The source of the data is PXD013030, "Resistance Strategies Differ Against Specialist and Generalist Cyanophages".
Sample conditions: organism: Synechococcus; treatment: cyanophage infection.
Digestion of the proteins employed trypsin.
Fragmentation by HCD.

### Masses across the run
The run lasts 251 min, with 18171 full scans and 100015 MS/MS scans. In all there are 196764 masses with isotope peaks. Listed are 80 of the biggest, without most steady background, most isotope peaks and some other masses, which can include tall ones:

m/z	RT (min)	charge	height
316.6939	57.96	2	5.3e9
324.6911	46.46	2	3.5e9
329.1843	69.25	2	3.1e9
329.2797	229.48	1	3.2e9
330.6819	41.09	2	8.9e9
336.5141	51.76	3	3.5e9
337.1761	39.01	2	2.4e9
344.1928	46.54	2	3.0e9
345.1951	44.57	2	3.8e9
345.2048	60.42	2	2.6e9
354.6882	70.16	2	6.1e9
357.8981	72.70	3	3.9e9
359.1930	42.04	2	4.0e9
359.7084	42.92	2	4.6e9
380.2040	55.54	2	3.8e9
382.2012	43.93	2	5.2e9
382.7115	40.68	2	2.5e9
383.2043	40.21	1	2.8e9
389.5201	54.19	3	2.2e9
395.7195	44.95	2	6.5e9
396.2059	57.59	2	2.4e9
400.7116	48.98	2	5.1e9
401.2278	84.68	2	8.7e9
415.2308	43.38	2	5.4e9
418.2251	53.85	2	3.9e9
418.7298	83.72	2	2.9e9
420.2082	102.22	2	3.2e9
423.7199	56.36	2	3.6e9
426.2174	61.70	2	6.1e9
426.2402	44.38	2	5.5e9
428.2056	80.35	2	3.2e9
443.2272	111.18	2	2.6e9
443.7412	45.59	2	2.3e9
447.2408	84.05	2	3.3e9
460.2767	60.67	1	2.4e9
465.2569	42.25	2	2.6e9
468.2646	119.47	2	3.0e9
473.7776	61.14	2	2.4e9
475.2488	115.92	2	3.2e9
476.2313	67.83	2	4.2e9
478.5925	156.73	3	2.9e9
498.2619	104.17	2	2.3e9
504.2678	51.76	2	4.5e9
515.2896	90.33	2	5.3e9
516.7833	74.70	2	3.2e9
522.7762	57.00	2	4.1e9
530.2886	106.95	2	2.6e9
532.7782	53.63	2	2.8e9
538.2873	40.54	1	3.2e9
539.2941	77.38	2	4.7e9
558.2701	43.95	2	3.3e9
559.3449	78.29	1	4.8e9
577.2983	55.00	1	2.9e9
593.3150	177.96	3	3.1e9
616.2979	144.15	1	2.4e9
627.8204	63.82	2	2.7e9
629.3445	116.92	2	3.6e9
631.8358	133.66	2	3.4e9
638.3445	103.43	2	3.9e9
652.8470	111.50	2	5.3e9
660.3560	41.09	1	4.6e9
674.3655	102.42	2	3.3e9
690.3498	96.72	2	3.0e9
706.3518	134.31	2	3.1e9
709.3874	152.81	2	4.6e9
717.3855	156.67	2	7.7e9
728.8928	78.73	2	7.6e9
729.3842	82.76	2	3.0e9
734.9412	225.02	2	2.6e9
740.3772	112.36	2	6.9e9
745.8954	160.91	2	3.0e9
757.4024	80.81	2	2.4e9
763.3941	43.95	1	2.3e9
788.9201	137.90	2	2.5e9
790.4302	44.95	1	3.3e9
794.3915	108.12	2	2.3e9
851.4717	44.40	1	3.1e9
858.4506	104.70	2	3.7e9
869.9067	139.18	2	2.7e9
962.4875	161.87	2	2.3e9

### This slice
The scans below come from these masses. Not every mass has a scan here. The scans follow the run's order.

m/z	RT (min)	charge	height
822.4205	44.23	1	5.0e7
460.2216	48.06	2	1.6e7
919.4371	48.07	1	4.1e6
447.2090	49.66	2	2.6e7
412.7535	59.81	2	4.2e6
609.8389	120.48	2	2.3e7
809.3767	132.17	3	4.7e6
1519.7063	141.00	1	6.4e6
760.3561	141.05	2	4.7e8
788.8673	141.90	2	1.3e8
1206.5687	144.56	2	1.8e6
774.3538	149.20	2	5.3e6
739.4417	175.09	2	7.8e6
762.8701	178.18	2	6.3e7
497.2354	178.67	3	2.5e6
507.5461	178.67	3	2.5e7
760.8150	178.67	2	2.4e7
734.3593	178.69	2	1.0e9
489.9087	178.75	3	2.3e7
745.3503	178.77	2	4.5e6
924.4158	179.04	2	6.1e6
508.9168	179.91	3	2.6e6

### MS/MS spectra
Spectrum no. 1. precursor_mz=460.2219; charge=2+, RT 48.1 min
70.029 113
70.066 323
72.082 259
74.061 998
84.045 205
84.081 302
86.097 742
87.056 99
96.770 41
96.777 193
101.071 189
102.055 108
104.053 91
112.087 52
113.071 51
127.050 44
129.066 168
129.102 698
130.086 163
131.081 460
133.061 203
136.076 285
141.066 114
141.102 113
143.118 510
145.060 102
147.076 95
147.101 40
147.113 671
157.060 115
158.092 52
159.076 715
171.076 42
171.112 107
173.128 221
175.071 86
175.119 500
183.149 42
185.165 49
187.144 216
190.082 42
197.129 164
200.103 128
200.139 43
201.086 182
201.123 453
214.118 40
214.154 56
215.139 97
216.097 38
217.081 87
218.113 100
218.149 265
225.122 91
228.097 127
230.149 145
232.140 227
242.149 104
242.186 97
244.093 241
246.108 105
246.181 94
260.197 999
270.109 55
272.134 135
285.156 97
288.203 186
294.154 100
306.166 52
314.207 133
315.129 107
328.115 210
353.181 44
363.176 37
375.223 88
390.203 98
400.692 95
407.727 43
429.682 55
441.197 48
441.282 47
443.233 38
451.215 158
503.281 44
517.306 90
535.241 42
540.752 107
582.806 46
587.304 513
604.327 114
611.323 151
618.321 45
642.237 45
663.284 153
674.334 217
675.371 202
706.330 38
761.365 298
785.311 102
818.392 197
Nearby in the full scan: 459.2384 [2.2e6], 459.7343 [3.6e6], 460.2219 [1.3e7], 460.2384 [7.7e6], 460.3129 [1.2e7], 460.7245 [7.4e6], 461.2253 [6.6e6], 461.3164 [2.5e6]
Top hit: TGSSPDDLK - very strong, 99%
Interpreted peaks:
ion	m/z
y1	147.113
y2	260.197
y3	375.223
y5	587.304
y5^2+	294.154
y6	674.334
y7	761.365
y8	818.392
b2	159.076
b3	246.108
y1-18	129.102
y1-17	130.086
y2-18	242.186
y8-18^2+	400.692
b2-18	141.066
b3-18	228.097
b4-18	315.129
b7-18	642.237
a1	74.061
a2	131.081
a3	218.113
prec-18^2+	451.215
internal GS-18	127.050
internal GS	145.060
internal SS-28	147.076
internal SS-18	157.060
internal SS	175.071
internal PDD	328.115
internal PDDL	441.197
imm. P	70.066
imm. K-17	84.081
imm. L/I	86.097

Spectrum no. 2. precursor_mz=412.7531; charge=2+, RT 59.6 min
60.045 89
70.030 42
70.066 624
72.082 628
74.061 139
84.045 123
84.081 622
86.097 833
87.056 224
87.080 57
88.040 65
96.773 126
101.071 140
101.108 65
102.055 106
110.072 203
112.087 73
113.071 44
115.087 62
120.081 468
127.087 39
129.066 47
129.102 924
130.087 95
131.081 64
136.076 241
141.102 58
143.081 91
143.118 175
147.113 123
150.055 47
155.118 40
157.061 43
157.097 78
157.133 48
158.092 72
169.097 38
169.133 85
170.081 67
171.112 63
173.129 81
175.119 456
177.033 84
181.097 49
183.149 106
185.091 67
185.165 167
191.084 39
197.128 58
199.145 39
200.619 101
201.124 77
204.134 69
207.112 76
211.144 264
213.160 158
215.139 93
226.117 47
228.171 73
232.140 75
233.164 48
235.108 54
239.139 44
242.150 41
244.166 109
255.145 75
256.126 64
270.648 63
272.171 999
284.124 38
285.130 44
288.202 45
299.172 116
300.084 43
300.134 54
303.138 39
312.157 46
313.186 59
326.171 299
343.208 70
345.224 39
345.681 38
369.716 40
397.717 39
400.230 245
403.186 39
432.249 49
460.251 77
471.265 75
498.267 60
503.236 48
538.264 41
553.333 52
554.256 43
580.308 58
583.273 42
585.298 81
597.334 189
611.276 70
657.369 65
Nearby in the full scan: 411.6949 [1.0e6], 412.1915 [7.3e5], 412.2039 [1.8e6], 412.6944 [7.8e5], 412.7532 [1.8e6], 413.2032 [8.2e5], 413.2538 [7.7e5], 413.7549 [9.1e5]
Top hit: KVPLDPR - very weak, 25%
Interpreted peaks:
ion	m/z
y1	175.119
y2	272.171
y5	597.334
y5^2+	299.172
b2	228.171
b5	553.333
y1-17	158.092
y2-17	255.145
y5-17	580.308
b2-17	211.144
a1	101.108
internal PLD	326.171
imm. P	70.066
imm. V	72.082
imm. K-17	84.081
imm. L/I	86.097
imm. D	88.040
imm. R-17	112.087

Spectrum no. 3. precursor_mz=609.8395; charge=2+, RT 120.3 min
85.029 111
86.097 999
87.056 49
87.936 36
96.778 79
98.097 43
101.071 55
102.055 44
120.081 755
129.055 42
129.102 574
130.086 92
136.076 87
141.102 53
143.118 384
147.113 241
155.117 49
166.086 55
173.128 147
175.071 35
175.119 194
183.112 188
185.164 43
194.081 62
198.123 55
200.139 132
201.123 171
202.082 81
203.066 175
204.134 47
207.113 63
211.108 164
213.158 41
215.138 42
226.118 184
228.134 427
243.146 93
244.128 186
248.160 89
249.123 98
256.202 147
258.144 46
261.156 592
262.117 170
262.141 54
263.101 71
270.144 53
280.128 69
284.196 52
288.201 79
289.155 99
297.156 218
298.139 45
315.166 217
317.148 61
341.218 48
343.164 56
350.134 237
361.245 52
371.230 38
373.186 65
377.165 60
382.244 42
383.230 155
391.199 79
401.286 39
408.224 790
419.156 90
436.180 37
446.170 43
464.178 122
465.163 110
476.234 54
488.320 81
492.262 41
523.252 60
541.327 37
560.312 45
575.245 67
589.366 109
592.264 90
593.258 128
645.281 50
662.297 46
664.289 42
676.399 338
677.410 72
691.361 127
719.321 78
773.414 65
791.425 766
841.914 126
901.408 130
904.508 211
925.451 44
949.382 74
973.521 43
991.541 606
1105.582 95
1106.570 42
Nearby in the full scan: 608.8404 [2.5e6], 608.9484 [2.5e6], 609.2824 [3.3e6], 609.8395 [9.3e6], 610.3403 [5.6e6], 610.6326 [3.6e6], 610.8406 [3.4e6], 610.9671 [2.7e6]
Top hit: LNSLDSTSIIR - very strong, 99%
Interpreted peaks:
ion	m/z
y1	175.119
y2	288.201
y3	401.286
y4	488.320
y5	589.366
y6	676.399
y7	791.425
y8	904.508
y9	991.541
y10	1105.582
b2	228.134
b3	315.166
y7-18	773.414
y9-18	973.521
b2-17	211.108
b3-18	297.156
b3-17	298.139
a2	200.139
imm. L/I	86.097
imm. N	87.056

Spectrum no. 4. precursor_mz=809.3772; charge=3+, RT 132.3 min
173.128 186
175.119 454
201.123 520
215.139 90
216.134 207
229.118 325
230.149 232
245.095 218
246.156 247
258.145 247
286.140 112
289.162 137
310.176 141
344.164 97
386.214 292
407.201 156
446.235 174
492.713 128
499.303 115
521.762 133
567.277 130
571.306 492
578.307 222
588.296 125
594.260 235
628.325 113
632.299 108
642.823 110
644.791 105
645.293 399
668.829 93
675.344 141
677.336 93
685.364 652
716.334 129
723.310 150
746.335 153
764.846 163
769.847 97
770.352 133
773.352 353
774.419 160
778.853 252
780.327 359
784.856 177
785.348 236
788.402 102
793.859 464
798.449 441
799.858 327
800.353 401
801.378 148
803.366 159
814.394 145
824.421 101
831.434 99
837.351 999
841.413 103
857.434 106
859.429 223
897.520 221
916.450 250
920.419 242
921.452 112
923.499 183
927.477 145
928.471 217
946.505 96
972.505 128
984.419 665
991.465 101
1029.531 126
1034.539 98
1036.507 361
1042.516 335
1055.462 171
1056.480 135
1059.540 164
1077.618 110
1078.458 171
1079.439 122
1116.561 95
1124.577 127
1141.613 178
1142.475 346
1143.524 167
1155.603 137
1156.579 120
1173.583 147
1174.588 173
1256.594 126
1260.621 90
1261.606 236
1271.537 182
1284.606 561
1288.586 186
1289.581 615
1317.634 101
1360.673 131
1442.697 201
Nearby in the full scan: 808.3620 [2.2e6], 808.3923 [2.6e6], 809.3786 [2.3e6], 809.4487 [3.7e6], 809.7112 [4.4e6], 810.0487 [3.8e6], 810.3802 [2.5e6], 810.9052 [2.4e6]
Top hit: DLSKPSTQANLESAFGGESM[+15.9949]ANR - very strong, 99%
Interpreted peaks:
ion	m/z
y1	175.119
y2	289.162
y5	594.260
y6	723.310
y7	780.327
y8	837.351
y9	984.419
y9^2+	492.713
y10	1055.462
y11	1142.475
y12	1271.537
y15^2+	785.348
b2	229.118
b6	628.325
b8	857.434
b9	928.471
b10	1042.516
b10^2+	521.762
b11	1155.603
b11^2+	578.307
b12^2+	642.823
b14	1442.697
y7-64	716.334
y8-64	773.352
y9-64	920.419
b13-18^2+	677.336
a2	201.123
prec-18^3+	803.366
internal PST	286.140

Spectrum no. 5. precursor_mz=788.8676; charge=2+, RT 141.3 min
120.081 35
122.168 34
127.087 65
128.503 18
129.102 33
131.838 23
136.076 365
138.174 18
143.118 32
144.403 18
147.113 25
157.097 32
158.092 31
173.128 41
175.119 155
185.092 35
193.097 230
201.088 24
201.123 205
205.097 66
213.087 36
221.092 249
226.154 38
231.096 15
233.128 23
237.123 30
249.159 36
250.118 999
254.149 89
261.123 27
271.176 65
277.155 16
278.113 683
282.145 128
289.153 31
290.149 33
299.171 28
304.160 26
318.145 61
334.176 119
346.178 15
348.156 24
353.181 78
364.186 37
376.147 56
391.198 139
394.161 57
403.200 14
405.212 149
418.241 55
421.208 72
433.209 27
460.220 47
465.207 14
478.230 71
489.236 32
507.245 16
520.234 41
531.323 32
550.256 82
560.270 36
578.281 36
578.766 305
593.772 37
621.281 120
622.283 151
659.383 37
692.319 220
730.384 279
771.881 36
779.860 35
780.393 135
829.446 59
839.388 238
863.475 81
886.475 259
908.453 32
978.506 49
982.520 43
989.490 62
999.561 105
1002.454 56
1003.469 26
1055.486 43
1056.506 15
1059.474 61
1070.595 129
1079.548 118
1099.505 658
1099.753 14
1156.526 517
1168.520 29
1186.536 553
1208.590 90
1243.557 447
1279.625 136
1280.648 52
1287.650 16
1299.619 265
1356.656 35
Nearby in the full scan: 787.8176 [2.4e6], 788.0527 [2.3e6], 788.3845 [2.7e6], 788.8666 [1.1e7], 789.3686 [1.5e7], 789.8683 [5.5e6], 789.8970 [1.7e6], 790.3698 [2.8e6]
Top hit: [+57.0215]-GYISPYFATDTER - weak, 60%
Interpreted peaks:
ion	m/z
y1	175.119
y2	304.160
y3	405.212
y4	520.234
y5	621.281
y6	692.319
y7	839.388
y8	1002.454
y9	1099.505
y9^2+	550.256
y10	1186.536
y10^2+	593.772
y11	1299.619
b2	278.113
b3	391.198
b4	478.230
y1-17	158.092
y10-18	1168.520
b4-18	460.220
a2	250.118
prec-18^2+	779.860
internal SP-28	157.097
internal IS-28	173.128
internal SP	185.092
internal IS	201.123
internal TE-18	213.087
internal TE	231.096
internal PY-28	233.128
internal YI-28	249.159
internal PY	261.123
internal YI	277.155
internal YIS-18	346.178
internal SPY	348.156
internal YIS	364.186
imm. F	120.081
imm. Y	136.076

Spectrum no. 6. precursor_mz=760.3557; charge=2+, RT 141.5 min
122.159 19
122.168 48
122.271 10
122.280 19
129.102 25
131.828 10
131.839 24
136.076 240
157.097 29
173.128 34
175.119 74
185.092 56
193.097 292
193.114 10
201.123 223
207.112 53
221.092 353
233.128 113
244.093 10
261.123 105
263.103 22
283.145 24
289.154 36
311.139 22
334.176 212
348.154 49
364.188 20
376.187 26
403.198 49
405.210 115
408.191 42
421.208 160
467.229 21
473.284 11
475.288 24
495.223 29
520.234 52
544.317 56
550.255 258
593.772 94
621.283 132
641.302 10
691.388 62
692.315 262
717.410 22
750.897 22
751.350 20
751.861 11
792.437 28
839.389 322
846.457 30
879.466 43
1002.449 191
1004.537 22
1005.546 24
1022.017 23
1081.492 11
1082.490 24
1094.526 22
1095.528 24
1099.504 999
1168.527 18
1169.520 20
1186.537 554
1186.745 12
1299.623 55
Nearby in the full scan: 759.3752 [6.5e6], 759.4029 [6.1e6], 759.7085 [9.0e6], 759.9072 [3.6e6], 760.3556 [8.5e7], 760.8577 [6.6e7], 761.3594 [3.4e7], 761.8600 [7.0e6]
Top hit: GYISPYFATDTER - very strong, 99%
Interpreted peaks:
ion	m/z
y1	175.119
y3	405.210
y4	520.234
y5	621.283
y6	692.315
y7	839.389
y8	1002.449
y9	1099.504
y9^2+	550.255
y10	1186.537
y10^2+	593.772
y11	1299.623
b2	221.092
b3	334.176
b4	421.208
y9-18	1081.492
y10-18	1168.527
y10-17	1169.520
y11-18^2+	641.302
b4-18	403.198
a2	193.097
prec-18^2+	751.350
internal SP-28	157.097
internal IS-28	173.128
internal SP	185.092
internal IS	201.123
internal PY-28	233.128
internal PY	261.123
internal YF-28	283.145
internal YF	311.139
internal SPY	348.154
internal YIS	364.188
internal PYF	408.191
internal SPYF	495.223
imm. Y	136.076

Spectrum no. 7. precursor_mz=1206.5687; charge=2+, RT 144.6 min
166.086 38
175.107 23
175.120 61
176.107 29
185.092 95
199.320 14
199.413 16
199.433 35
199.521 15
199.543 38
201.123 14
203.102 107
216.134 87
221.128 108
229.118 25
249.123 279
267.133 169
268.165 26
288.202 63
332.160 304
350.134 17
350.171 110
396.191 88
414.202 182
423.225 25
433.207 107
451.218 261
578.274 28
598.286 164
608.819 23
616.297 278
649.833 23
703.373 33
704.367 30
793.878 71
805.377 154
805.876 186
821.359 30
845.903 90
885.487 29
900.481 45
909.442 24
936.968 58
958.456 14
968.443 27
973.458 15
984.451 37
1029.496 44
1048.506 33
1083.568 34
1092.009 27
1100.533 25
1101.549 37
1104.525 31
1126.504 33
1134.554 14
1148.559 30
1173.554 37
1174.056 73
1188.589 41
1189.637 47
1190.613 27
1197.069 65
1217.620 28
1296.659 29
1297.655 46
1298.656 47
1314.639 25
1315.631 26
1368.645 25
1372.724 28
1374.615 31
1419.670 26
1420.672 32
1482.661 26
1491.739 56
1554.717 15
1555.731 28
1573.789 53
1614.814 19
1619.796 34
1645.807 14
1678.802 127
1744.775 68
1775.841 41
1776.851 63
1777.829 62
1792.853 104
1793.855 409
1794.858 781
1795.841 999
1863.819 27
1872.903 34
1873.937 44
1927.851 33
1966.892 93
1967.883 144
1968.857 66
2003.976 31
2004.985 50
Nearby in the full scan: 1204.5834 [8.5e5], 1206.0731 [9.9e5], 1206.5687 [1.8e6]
Top hit: DLSKPSTQ[+0.9840]ANLESAFGGESMANR isolated at M+1 - very weak, 25%; alternatively DLSKPSTQAN[+0.9840]LESAFGGESMANR isolated at M+1 - very weak, 25%
Interpreted peaks, assuming the first:
ion	m/z
y1	175.120
y5	578.274
y8	821.359
y9	968.443
y11	1126.504
y13	1368.645
y14	1482.661
y19	1967.883
y19^2+	984.451
y20^2+	1048.506
y21^2+	1092.009
y22^2+	1148.559
b2	229.118
a2	201.123
prec-18^2+	1197.069

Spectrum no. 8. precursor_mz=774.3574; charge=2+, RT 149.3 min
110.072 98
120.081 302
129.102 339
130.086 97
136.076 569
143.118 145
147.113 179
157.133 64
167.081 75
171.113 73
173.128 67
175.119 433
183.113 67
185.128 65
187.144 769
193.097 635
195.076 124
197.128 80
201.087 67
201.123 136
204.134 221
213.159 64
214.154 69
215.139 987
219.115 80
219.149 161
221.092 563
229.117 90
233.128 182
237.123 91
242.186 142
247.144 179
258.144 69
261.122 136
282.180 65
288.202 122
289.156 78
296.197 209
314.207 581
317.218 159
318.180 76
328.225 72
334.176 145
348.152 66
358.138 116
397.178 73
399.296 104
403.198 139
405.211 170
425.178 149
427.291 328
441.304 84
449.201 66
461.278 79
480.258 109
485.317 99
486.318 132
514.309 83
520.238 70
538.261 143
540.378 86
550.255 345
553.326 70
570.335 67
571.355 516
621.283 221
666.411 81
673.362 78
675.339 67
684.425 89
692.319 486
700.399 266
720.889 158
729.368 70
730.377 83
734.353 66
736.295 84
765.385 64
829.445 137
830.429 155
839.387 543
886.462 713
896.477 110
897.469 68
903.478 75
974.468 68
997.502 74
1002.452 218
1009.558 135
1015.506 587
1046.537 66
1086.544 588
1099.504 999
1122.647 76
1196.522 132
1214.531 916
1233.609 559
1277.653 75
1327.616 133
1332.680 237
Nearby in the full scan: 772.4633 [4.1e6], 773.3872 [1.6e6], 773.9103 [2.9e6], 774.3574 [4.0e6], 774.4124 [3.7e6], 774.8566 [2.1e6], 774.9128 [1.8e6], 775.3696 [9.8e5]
Compared with scan 6, the neutral mass is about 28.00 Da heavier. Shared peaks include scan 6's y3, y4, y5, y6, y7, y8, y9 and y9^2+. Moved by the same mass: that scan's b4 to 449.201, y10 to 1214.531, y11 to 1327.616.
Top hit: GYIS[+27.9949]PYFATDTER - strong, 90%
Interpreted peaks:
ion	m/z
y1	175.119
y3	405.211
y4	520.238
y5	621.283
y6	692.319
y7	839.387
y8	1002.452
y9	1099.504
y9^2+	550.255
y10	1214.531
y11	1327.616
b2	221.092
b3	334.176
b4	449.201
y10-18	1196.522
a2	193.097
imm. F	120.081
imm. Y	136.076

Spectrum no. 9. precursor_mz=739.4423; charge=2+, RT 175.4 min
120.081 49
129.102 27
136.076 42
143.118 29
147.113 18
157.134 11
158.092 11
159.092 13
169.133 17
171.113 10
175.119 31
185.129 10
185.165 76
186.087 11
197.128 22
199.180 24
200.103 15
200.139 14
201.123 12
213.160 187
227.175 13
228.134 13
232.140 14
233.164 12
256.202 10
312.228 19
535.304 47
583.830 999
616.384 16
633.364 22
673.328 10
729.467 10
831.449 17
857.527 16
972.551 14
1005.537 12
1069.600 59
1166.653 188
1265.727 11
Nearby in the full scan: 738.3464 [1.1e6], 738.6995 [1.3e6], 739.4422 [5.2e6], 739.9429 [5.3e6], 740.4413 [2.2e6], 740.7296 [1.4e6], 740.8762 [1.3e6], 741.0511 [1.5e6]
Top hit: VLVPPDQLSLAIGR - very strong, 99%
Interpreted peaks:
ion	m/z
y1	175.119
y2	232.140
y6	616.384
y7	729.467
y8	857.527
y9	972.551
y10	1069.600
y10^2+	535.304
y11	1166.653
y11^2+	583.830
y12	1265.727
y12^2+	633.364
b2	213.160
b3	312.228
y1-17	158.092
a2	185.165
internal IG-28	143.118
internal LA-28	157.134
internal VP-28	169.133
internal IG	171.113
internal LA	185.129
internal VP	197.128
internal LS	201.123

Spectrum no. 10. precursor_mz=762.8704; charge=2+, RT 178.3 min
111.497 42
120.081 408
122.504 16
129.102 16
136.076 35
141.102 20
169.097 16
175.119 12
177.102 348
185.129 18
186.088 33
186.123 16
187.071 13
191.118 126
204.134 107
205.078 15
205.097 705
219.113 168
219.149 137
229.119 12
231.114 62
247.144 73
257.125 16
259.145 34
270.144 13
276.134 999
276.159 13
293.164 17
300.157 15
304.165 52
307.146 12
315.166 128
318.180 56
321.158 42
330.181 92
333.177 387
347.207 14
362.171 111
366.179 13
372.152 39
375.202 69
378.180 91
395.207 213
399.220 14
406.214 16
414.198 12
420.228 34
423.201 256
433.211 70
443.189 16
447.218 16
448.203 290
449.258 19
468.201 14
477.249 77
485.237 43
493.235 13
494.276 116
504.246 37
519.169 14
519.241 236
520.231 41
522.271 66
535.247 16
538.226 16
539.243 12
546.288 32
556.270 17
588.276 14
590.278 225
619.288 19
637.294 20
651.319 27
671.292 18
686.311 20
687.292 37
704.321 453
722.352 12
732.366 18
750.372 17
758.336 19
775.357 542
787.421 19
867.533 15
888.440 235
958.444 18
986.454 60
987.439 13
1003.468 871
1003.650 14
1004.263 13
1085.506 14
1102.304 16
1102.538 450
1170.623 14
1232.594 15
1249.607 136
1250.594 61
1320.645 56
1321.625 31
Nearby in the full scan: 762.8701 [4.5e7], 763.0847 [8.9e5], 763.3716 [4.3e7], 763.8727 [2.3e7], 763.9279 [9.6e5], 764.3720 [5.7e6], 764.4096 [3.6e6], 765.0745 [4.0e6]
Top hit: no peptide assigned

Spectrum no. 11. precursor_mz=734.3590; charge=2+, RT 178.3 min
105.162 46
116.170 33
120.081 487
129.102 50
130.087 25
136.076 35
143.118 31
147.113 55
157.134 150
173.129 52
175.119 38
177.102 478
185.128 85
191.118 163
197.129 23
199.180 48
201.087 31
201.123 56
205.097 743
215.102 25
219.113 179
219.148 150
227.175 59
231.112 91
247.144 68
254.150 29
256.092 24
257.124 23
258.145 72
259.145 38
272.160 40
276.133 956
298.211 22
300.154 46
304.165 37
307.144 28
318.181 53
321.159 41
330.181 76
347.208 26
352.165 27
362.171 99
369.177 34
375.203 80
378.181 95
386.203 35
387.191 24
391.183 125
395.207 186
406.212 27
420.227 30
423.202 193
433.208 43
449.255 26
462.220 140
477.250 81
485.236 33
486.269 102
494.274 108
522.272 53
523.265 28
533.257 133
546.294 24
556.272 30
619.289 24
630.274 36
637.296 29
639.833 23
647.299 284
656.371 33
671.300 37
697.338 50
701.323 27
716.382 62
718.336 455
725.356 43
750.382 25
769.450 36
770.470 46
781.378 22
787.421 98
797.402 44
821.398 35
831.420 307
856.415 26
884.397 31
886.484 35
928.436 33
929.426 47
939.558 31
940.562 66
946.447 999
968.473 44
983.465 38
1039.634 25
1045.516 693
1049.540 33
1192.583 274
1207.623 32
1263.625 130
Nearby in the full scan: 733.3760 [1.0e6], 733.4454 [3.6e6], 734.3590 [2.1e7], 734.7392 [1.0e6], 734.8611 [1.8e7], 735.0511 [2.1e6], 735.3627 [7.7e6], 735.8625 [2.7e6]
Top hit: GFAFVDLANAADEK - very strong, 99%
Interpreted peaks:
ion	m/z
y1	147.113
y3	391.183
y4	462.220
y5	533.257
y6	647.299
y7	718.336
y8	831.420
y9	946.447
y10	1045.516
y10^2+	523.265
y12	1263.625
b2	205.097
b3	276.133
b4	423.202
b5	522.272
b6	637.296
b7	750.382
y1-18	129.102
y1-17	130.087
y2-18	258.145
y6-17	630.274
y9-18	928.436
y9-17	929.426
y13-17^2+	697.338
b6-18	619.289
a2	177.102
a4	395.207
a5	494.274
prec-18^2+	725.356
internal LA-28	157.134
internal LA	185.128
internal FA-28	191.118
internal VD	215.102
internal FA	219.113
internal FV-28	219.148
internal FV	247.144
internal ANA	257.124
internal DLA	300.154
internal AFV	318.181
internal FVD	362.171
internal AFVD	433.208
imm. F	120.081
Probable co-eluting peptide: LLAEVGIIGLPNAGK (2+), giving b2 227.175, b3 298.211, y5 486.269, y7 656.371, y10 939.558

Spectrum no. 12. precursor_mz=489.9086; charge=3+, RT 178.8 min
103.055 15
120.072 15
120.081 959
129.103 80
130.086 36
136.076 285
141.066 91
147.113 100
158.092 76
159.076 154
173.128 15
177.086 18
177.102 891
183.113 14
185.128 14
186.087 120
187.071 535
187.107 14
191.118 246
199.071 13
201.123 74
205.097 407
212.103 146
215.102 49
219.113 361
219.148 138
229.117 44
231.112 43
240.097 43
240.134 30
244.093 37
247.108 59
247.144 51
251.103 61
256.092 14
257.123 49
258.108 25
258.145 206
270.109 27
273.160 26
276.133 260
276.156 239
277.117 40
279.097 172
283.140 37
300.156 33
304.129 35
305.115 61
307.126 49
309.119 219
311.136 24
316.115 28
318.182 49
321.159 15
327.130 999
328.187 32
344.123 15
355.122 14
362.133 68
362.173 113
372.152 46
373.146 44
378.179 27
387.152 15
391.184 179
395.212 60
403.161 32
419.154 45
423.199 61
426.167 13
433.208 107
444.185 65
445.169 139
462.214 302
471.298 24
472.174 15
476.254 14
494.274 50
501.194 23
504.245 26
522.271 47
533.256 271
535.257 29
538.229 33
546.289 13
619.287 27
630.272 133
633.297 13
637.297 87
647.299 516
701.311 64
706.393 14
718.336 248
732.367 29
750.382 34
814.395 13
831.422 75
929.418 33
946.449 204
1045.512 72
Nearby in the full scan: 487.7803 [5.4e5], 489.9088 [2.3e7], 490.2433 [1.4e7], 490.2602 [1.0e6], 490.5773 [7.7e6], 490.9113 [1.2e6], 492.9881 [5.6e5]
Same neutral mass as scan 11, in a different charge state and at about the same time. Recurring here: that scan's y3, y4, y5, y6, y7, y8, y9 and y10.
Top hit: GFAFVDLANAADEK - very strong, 99%
Interpreted peaks:
ion	m/z
y1	147.113
y2	276.156
y3	391.184
y4	462.214
y5	533.256
y6	647.299
y7	718.336
y8	831.422
y9	946.449
y10	1045.512
b2	205.097
b3	276.133
b4	423.199
b5	522.271
b6	637.297
b7	750.382
y1-18	129.103
y1-17	130.086
y2-18	258.145
y6-17	630.272
y7-17	701.311
y8-17	814.395
y9-17	929.418
b6-18	619.287
b7-18	732.367
a2	177.102
a5	494.274
internal AN-28	158.092
internal AD-28	159.076
internal LA	185.128
internal AN	186.087
internal AD	187.071
internal VD-28	187.107
internal FA-28	191.118
internal DL-28	201.123
internal VD	215.102
internal FA	219.113
internal FV-28	219.148
internal DL	229.117
internal FV	247.144
internal ANA	257.123
internal AAD	258.108
internal DLA	300.156
internal ADE	316.115
internal AFV	318.182
internal VDL	328.187
internal FVD	362.173
internal NAAD	372.152
internal AADE	387.152
internal AFVD	433.208
imm. F	120.081

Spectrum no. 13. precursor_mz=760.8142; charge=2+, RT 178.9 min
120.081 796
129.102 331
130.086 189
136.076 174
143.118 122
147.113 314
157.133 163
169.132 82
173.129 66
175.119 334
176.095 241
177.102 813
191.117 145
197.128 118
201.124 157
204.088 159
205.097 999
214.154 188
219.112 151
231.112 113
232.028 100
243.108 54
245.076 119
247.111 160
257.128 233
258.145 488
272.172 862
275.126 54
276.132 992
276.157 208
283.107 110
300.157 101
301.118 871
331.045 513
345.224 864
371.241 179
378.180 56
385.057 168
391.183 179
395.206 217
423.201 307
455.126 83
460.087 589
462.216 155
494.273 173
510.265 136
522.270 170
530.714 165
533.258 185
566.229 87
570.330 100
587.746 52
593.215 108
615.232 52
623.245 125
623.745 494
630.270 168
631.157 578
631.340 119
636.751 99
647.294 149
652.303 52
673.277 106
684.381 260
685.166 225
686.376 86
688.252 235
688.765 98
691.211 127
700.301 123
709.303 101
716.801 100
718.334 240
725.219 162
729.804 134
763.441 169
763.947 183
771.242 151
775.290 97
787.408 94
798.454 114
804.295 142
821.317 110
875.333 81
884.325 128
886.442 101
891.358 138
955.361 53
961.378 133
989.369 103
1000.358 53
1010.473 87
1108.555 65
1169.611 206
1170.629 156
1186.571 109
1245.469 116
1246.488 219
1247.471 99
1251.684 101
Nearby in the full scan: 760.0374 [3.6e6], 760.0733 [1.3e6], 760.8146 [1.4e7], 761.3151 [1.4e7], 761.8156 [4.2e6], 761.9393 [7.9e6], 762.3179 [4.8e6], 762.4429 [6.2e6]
Relative to scan 12, the neutral mass is about 52.91 Da heavier. The peaks in common include that scan's b5, y1, y2, y3, y4, y5, y6 and y7.
Top hit: GFAFVDLANAADEK plus an iron(III) ion in place of three protons (+52.911 Da), site not determined - strong, 90%
Interpreted peaks:
ion	m/z
y1	147.113
y2	276.157
y3	391.183
y4	462.216
y5	533.258
y6	647.294
y7	718.334
y11^2+	623.245
b2	205.097
b3	276.132
b4	423.201
b5	522.270
b12	1245.469
y1-18	129.102
y1-17	130.086
y2-18	258.145
y6-17	630.270
a2	177.102
a4	395.206
a5	494.273
imm. F	120.081

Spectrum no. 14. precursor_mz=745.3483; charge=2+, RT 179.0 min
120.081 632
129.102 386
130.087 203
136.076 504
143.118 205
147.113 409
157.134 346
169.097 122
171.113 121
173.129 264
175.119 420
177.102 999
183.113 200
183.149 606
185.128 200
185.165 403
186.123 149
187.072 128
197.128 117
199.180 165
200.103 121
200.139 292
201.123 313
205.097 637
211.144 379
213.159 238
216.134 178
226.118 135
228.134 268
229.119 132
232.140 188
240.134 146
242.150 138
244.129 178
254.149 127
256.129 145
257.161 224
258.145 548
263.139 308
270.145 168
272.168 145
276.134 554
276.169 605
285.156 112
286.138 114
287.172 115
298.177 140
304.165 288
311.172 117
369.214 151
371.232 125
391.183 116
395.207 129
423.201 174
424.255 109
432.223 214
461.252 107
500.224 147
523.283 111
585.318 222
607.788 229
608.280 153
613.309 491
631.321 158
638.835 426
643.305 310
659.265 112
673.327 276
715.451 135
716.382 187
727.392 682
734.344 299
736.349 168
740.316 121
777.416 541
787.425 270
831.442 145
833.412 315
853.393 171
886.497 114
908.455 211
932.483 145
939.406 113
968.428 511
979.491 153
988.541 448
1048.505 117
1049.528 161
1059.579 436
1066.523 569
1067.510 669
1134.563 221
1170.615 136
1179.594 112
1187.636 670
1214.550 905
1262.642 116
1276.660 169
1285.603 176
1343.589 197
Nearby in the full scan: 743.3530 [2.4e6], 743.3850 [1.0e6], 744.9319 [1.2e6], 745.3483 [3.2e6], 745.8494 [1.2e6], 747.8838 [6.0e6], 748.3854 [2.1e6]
Against scan 12, this peptide measures about 21.98 Da heavier. Recurring here: scan 12's b2, b3, b4 and y1. Shifted by that mass: scan 12's y7 to 740.316, y8 to 853.393, y9 to 968.428.
Top hit: GFAFVDLANAADEK with a sodium ion in place of a proton (+21.982 Da); the site is not settled - strong, 90%
Interpreted peaks:
ion	m/z
y1	147.113
y7	740.316
y8	853.393
y9	968.428
y11^2+	607.788
y12	1285.603
y12^2+	643.305
b2	205.097
b3	276.134
b4	423.201
b12	1214.550
b13	1343.589
y1-18	129.102
y1-17	130.087
y2-18	258.145
a2	177.102
a4	395.207
prec-18^2+	736.349
imm. F	120.081

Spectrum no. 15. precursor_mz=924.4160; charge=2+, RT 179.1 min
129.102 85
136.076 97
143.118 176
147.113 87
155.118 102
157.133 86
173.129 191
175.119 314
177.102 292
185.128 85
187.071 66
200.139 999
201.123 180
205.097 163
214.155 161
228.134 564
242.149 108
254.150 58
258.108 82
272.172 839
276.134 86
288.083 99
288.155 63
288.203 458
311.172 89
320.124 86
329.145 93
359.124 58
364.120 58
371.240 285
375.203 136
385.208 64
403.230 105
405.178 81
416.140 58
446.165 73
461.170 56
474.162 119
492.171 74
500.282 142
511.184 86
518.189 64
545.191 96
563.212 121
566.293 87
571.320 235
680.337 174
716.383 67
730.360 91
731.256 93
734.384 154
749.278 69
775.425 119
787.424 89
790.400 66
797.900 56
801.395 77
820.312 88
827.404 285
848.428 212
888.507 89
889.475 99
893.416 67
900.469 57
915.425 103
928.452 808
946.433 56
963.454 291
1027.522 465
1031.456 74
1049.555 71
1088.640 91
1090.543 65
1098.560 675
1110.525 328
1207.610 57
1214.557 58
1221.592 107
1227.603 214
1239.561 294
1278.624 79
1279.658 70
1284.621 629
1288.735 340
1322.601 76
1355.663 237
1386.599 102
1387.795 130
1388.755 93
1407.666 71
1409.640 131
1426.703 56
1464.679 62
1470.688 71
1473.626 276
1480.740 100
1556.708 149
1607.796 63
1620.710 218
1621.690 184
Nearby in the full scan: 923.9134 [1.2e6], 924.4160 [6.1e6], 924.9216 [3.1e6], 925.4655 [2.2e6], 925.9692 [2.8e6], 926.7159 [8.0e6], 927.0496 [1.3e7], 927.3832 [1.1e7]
Top hit: [+57.0215]-GIFSM[+15.9949]EFDNYAEVPR - moderate, 70%
Interpreted peaks:
ion	m/z
y1	175.119
y2	272.172
y3	371.240
y4	500.282
y5	571.320
y6	734.384
y7	848.428
y8	963.454
y9	1110.525
y10	1239.561
y11	1386.599
y12	1473.626
y13	1620.710
b2	228.134
b3	375.203
y8-17	946.433
y11-64	1322.601
y12-64	1409.640
y13-64	1556.708
a2	200.139
internal SM[+15.9949]E	364.120
internal FSM[+15.9949]E	511.184
imm. Y	136.076

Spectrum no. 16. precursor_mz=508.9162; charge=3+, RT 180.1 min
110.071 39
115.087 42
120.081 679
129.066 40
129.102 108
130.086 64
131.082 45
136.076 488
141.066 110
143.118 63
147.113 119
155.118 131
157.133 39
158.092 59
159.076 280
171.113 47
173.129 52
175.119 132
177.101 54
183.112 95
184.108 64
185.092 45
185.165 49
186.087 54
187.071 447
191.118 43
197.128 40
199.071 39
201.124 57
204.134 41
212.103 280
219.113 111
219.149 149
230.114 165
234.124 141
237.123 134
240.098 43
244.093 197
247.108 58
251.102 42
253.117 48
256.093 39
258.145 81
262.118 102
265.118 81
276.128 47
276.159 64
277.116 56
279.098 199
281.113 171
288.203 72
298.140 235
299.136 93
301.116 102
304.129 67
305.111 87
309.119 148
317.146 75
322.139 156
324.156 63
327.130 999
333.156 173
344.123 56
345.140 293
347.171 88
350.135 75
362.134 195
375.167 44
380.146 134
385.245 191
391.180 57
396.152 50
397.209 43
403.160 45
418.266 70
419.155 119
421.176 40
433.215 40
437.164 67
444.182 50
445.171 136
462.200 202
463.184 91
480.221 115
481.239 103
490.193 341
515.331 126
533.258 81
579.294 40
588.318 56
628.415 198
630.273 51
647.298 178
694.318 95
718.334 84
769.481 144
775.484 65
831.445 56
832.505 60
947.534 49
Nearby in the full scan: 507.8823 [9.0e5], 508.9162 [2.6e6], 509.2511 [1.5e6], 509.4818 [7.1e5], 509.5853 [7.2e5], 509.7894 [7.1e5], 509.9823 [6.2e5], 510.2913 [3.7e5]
Against scan 12, the neutral mass is about 57.02 Da heavier. The peaks in common include scan 12's y1, y2, y3, y5, y6 and y7. Moved by the same mass: scan 12's b2 to 262.118, b3 to 333.156, b4 to 480.221, b5 to 579.294, b6 to 694.318.
Top hit: [+57.0215]-GFAFVDLANAADEK - moderate, 70%
Interpreted peaks:
ion	m/z
y1	147.113
y2	276.159
y3	391.180
y5	533.258
y6	647.298
y6^2+	324.156
y7	718.334
b2	262.118
b3	333.156
b4	480.221
b5	579.294
b6	694.318
y1-18	129.102
y1-17	130.086
y2-18	258.145
y6-17	630.273
a2	234.124
imm. F	120.081

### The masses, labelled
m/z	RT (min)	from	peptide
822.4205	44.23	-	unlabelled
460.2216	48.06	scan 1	TGSSPDDLK
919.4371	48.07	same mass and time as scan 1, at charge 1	TGSSPDDLK
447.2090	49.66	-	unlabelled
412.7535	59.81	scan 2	KVPLDPR (only a guess)
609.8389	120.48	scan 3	LNSLDSTSIIR
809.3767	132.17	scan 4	DLSKPSTQANLESAFGGESM[+15.9949]ANR
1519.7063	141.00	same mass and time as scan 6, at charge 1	GYISPYFATDTER
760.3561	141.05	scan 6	GYISPYFATDTER
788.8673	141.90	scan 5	[+57.0215]-GYISPYFATDTER (uncertain)
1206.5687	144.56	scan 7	DLSKPSTQ[+0.9840]ANLESAFGGESMANR isolated at M+1 (only a guess)
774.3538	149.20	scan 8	GYIS[+27.9949]PYFATDTER
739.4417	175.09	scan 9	VLVPPDQLSLAIGR
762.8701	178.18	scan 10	unlabelled
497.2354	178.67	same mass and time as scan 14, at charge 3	GFAFVDLANAADEK + a sodium ion in place of a proton (+21.982 Da) (site open)
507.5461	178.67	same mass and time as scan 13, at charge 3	GFAFVDLANAADEK + an iron(III) ion in place of three protons (+52.911 Da) (site open)
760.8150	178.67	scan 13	GFAFVDLANAADEK with an iron(III) ion in place of three protons (+52.911 Da) (unlocalised)
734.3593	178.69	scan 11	GFAFVDLANAADEK
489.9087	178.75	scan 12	GFAFVDLANAADEK
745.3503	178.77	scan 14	GFAFVDLANAADEK, carrying a sodium ion in place of a proton (+21.982 Da) at an undetermined site
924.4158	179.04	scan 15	[+57.0215]-GIFSM[+15.9949]EFDNYAEVPR (uncertain)
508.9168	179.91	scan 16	[+57.0215]-GFAFVDLANAADEK (uncertain)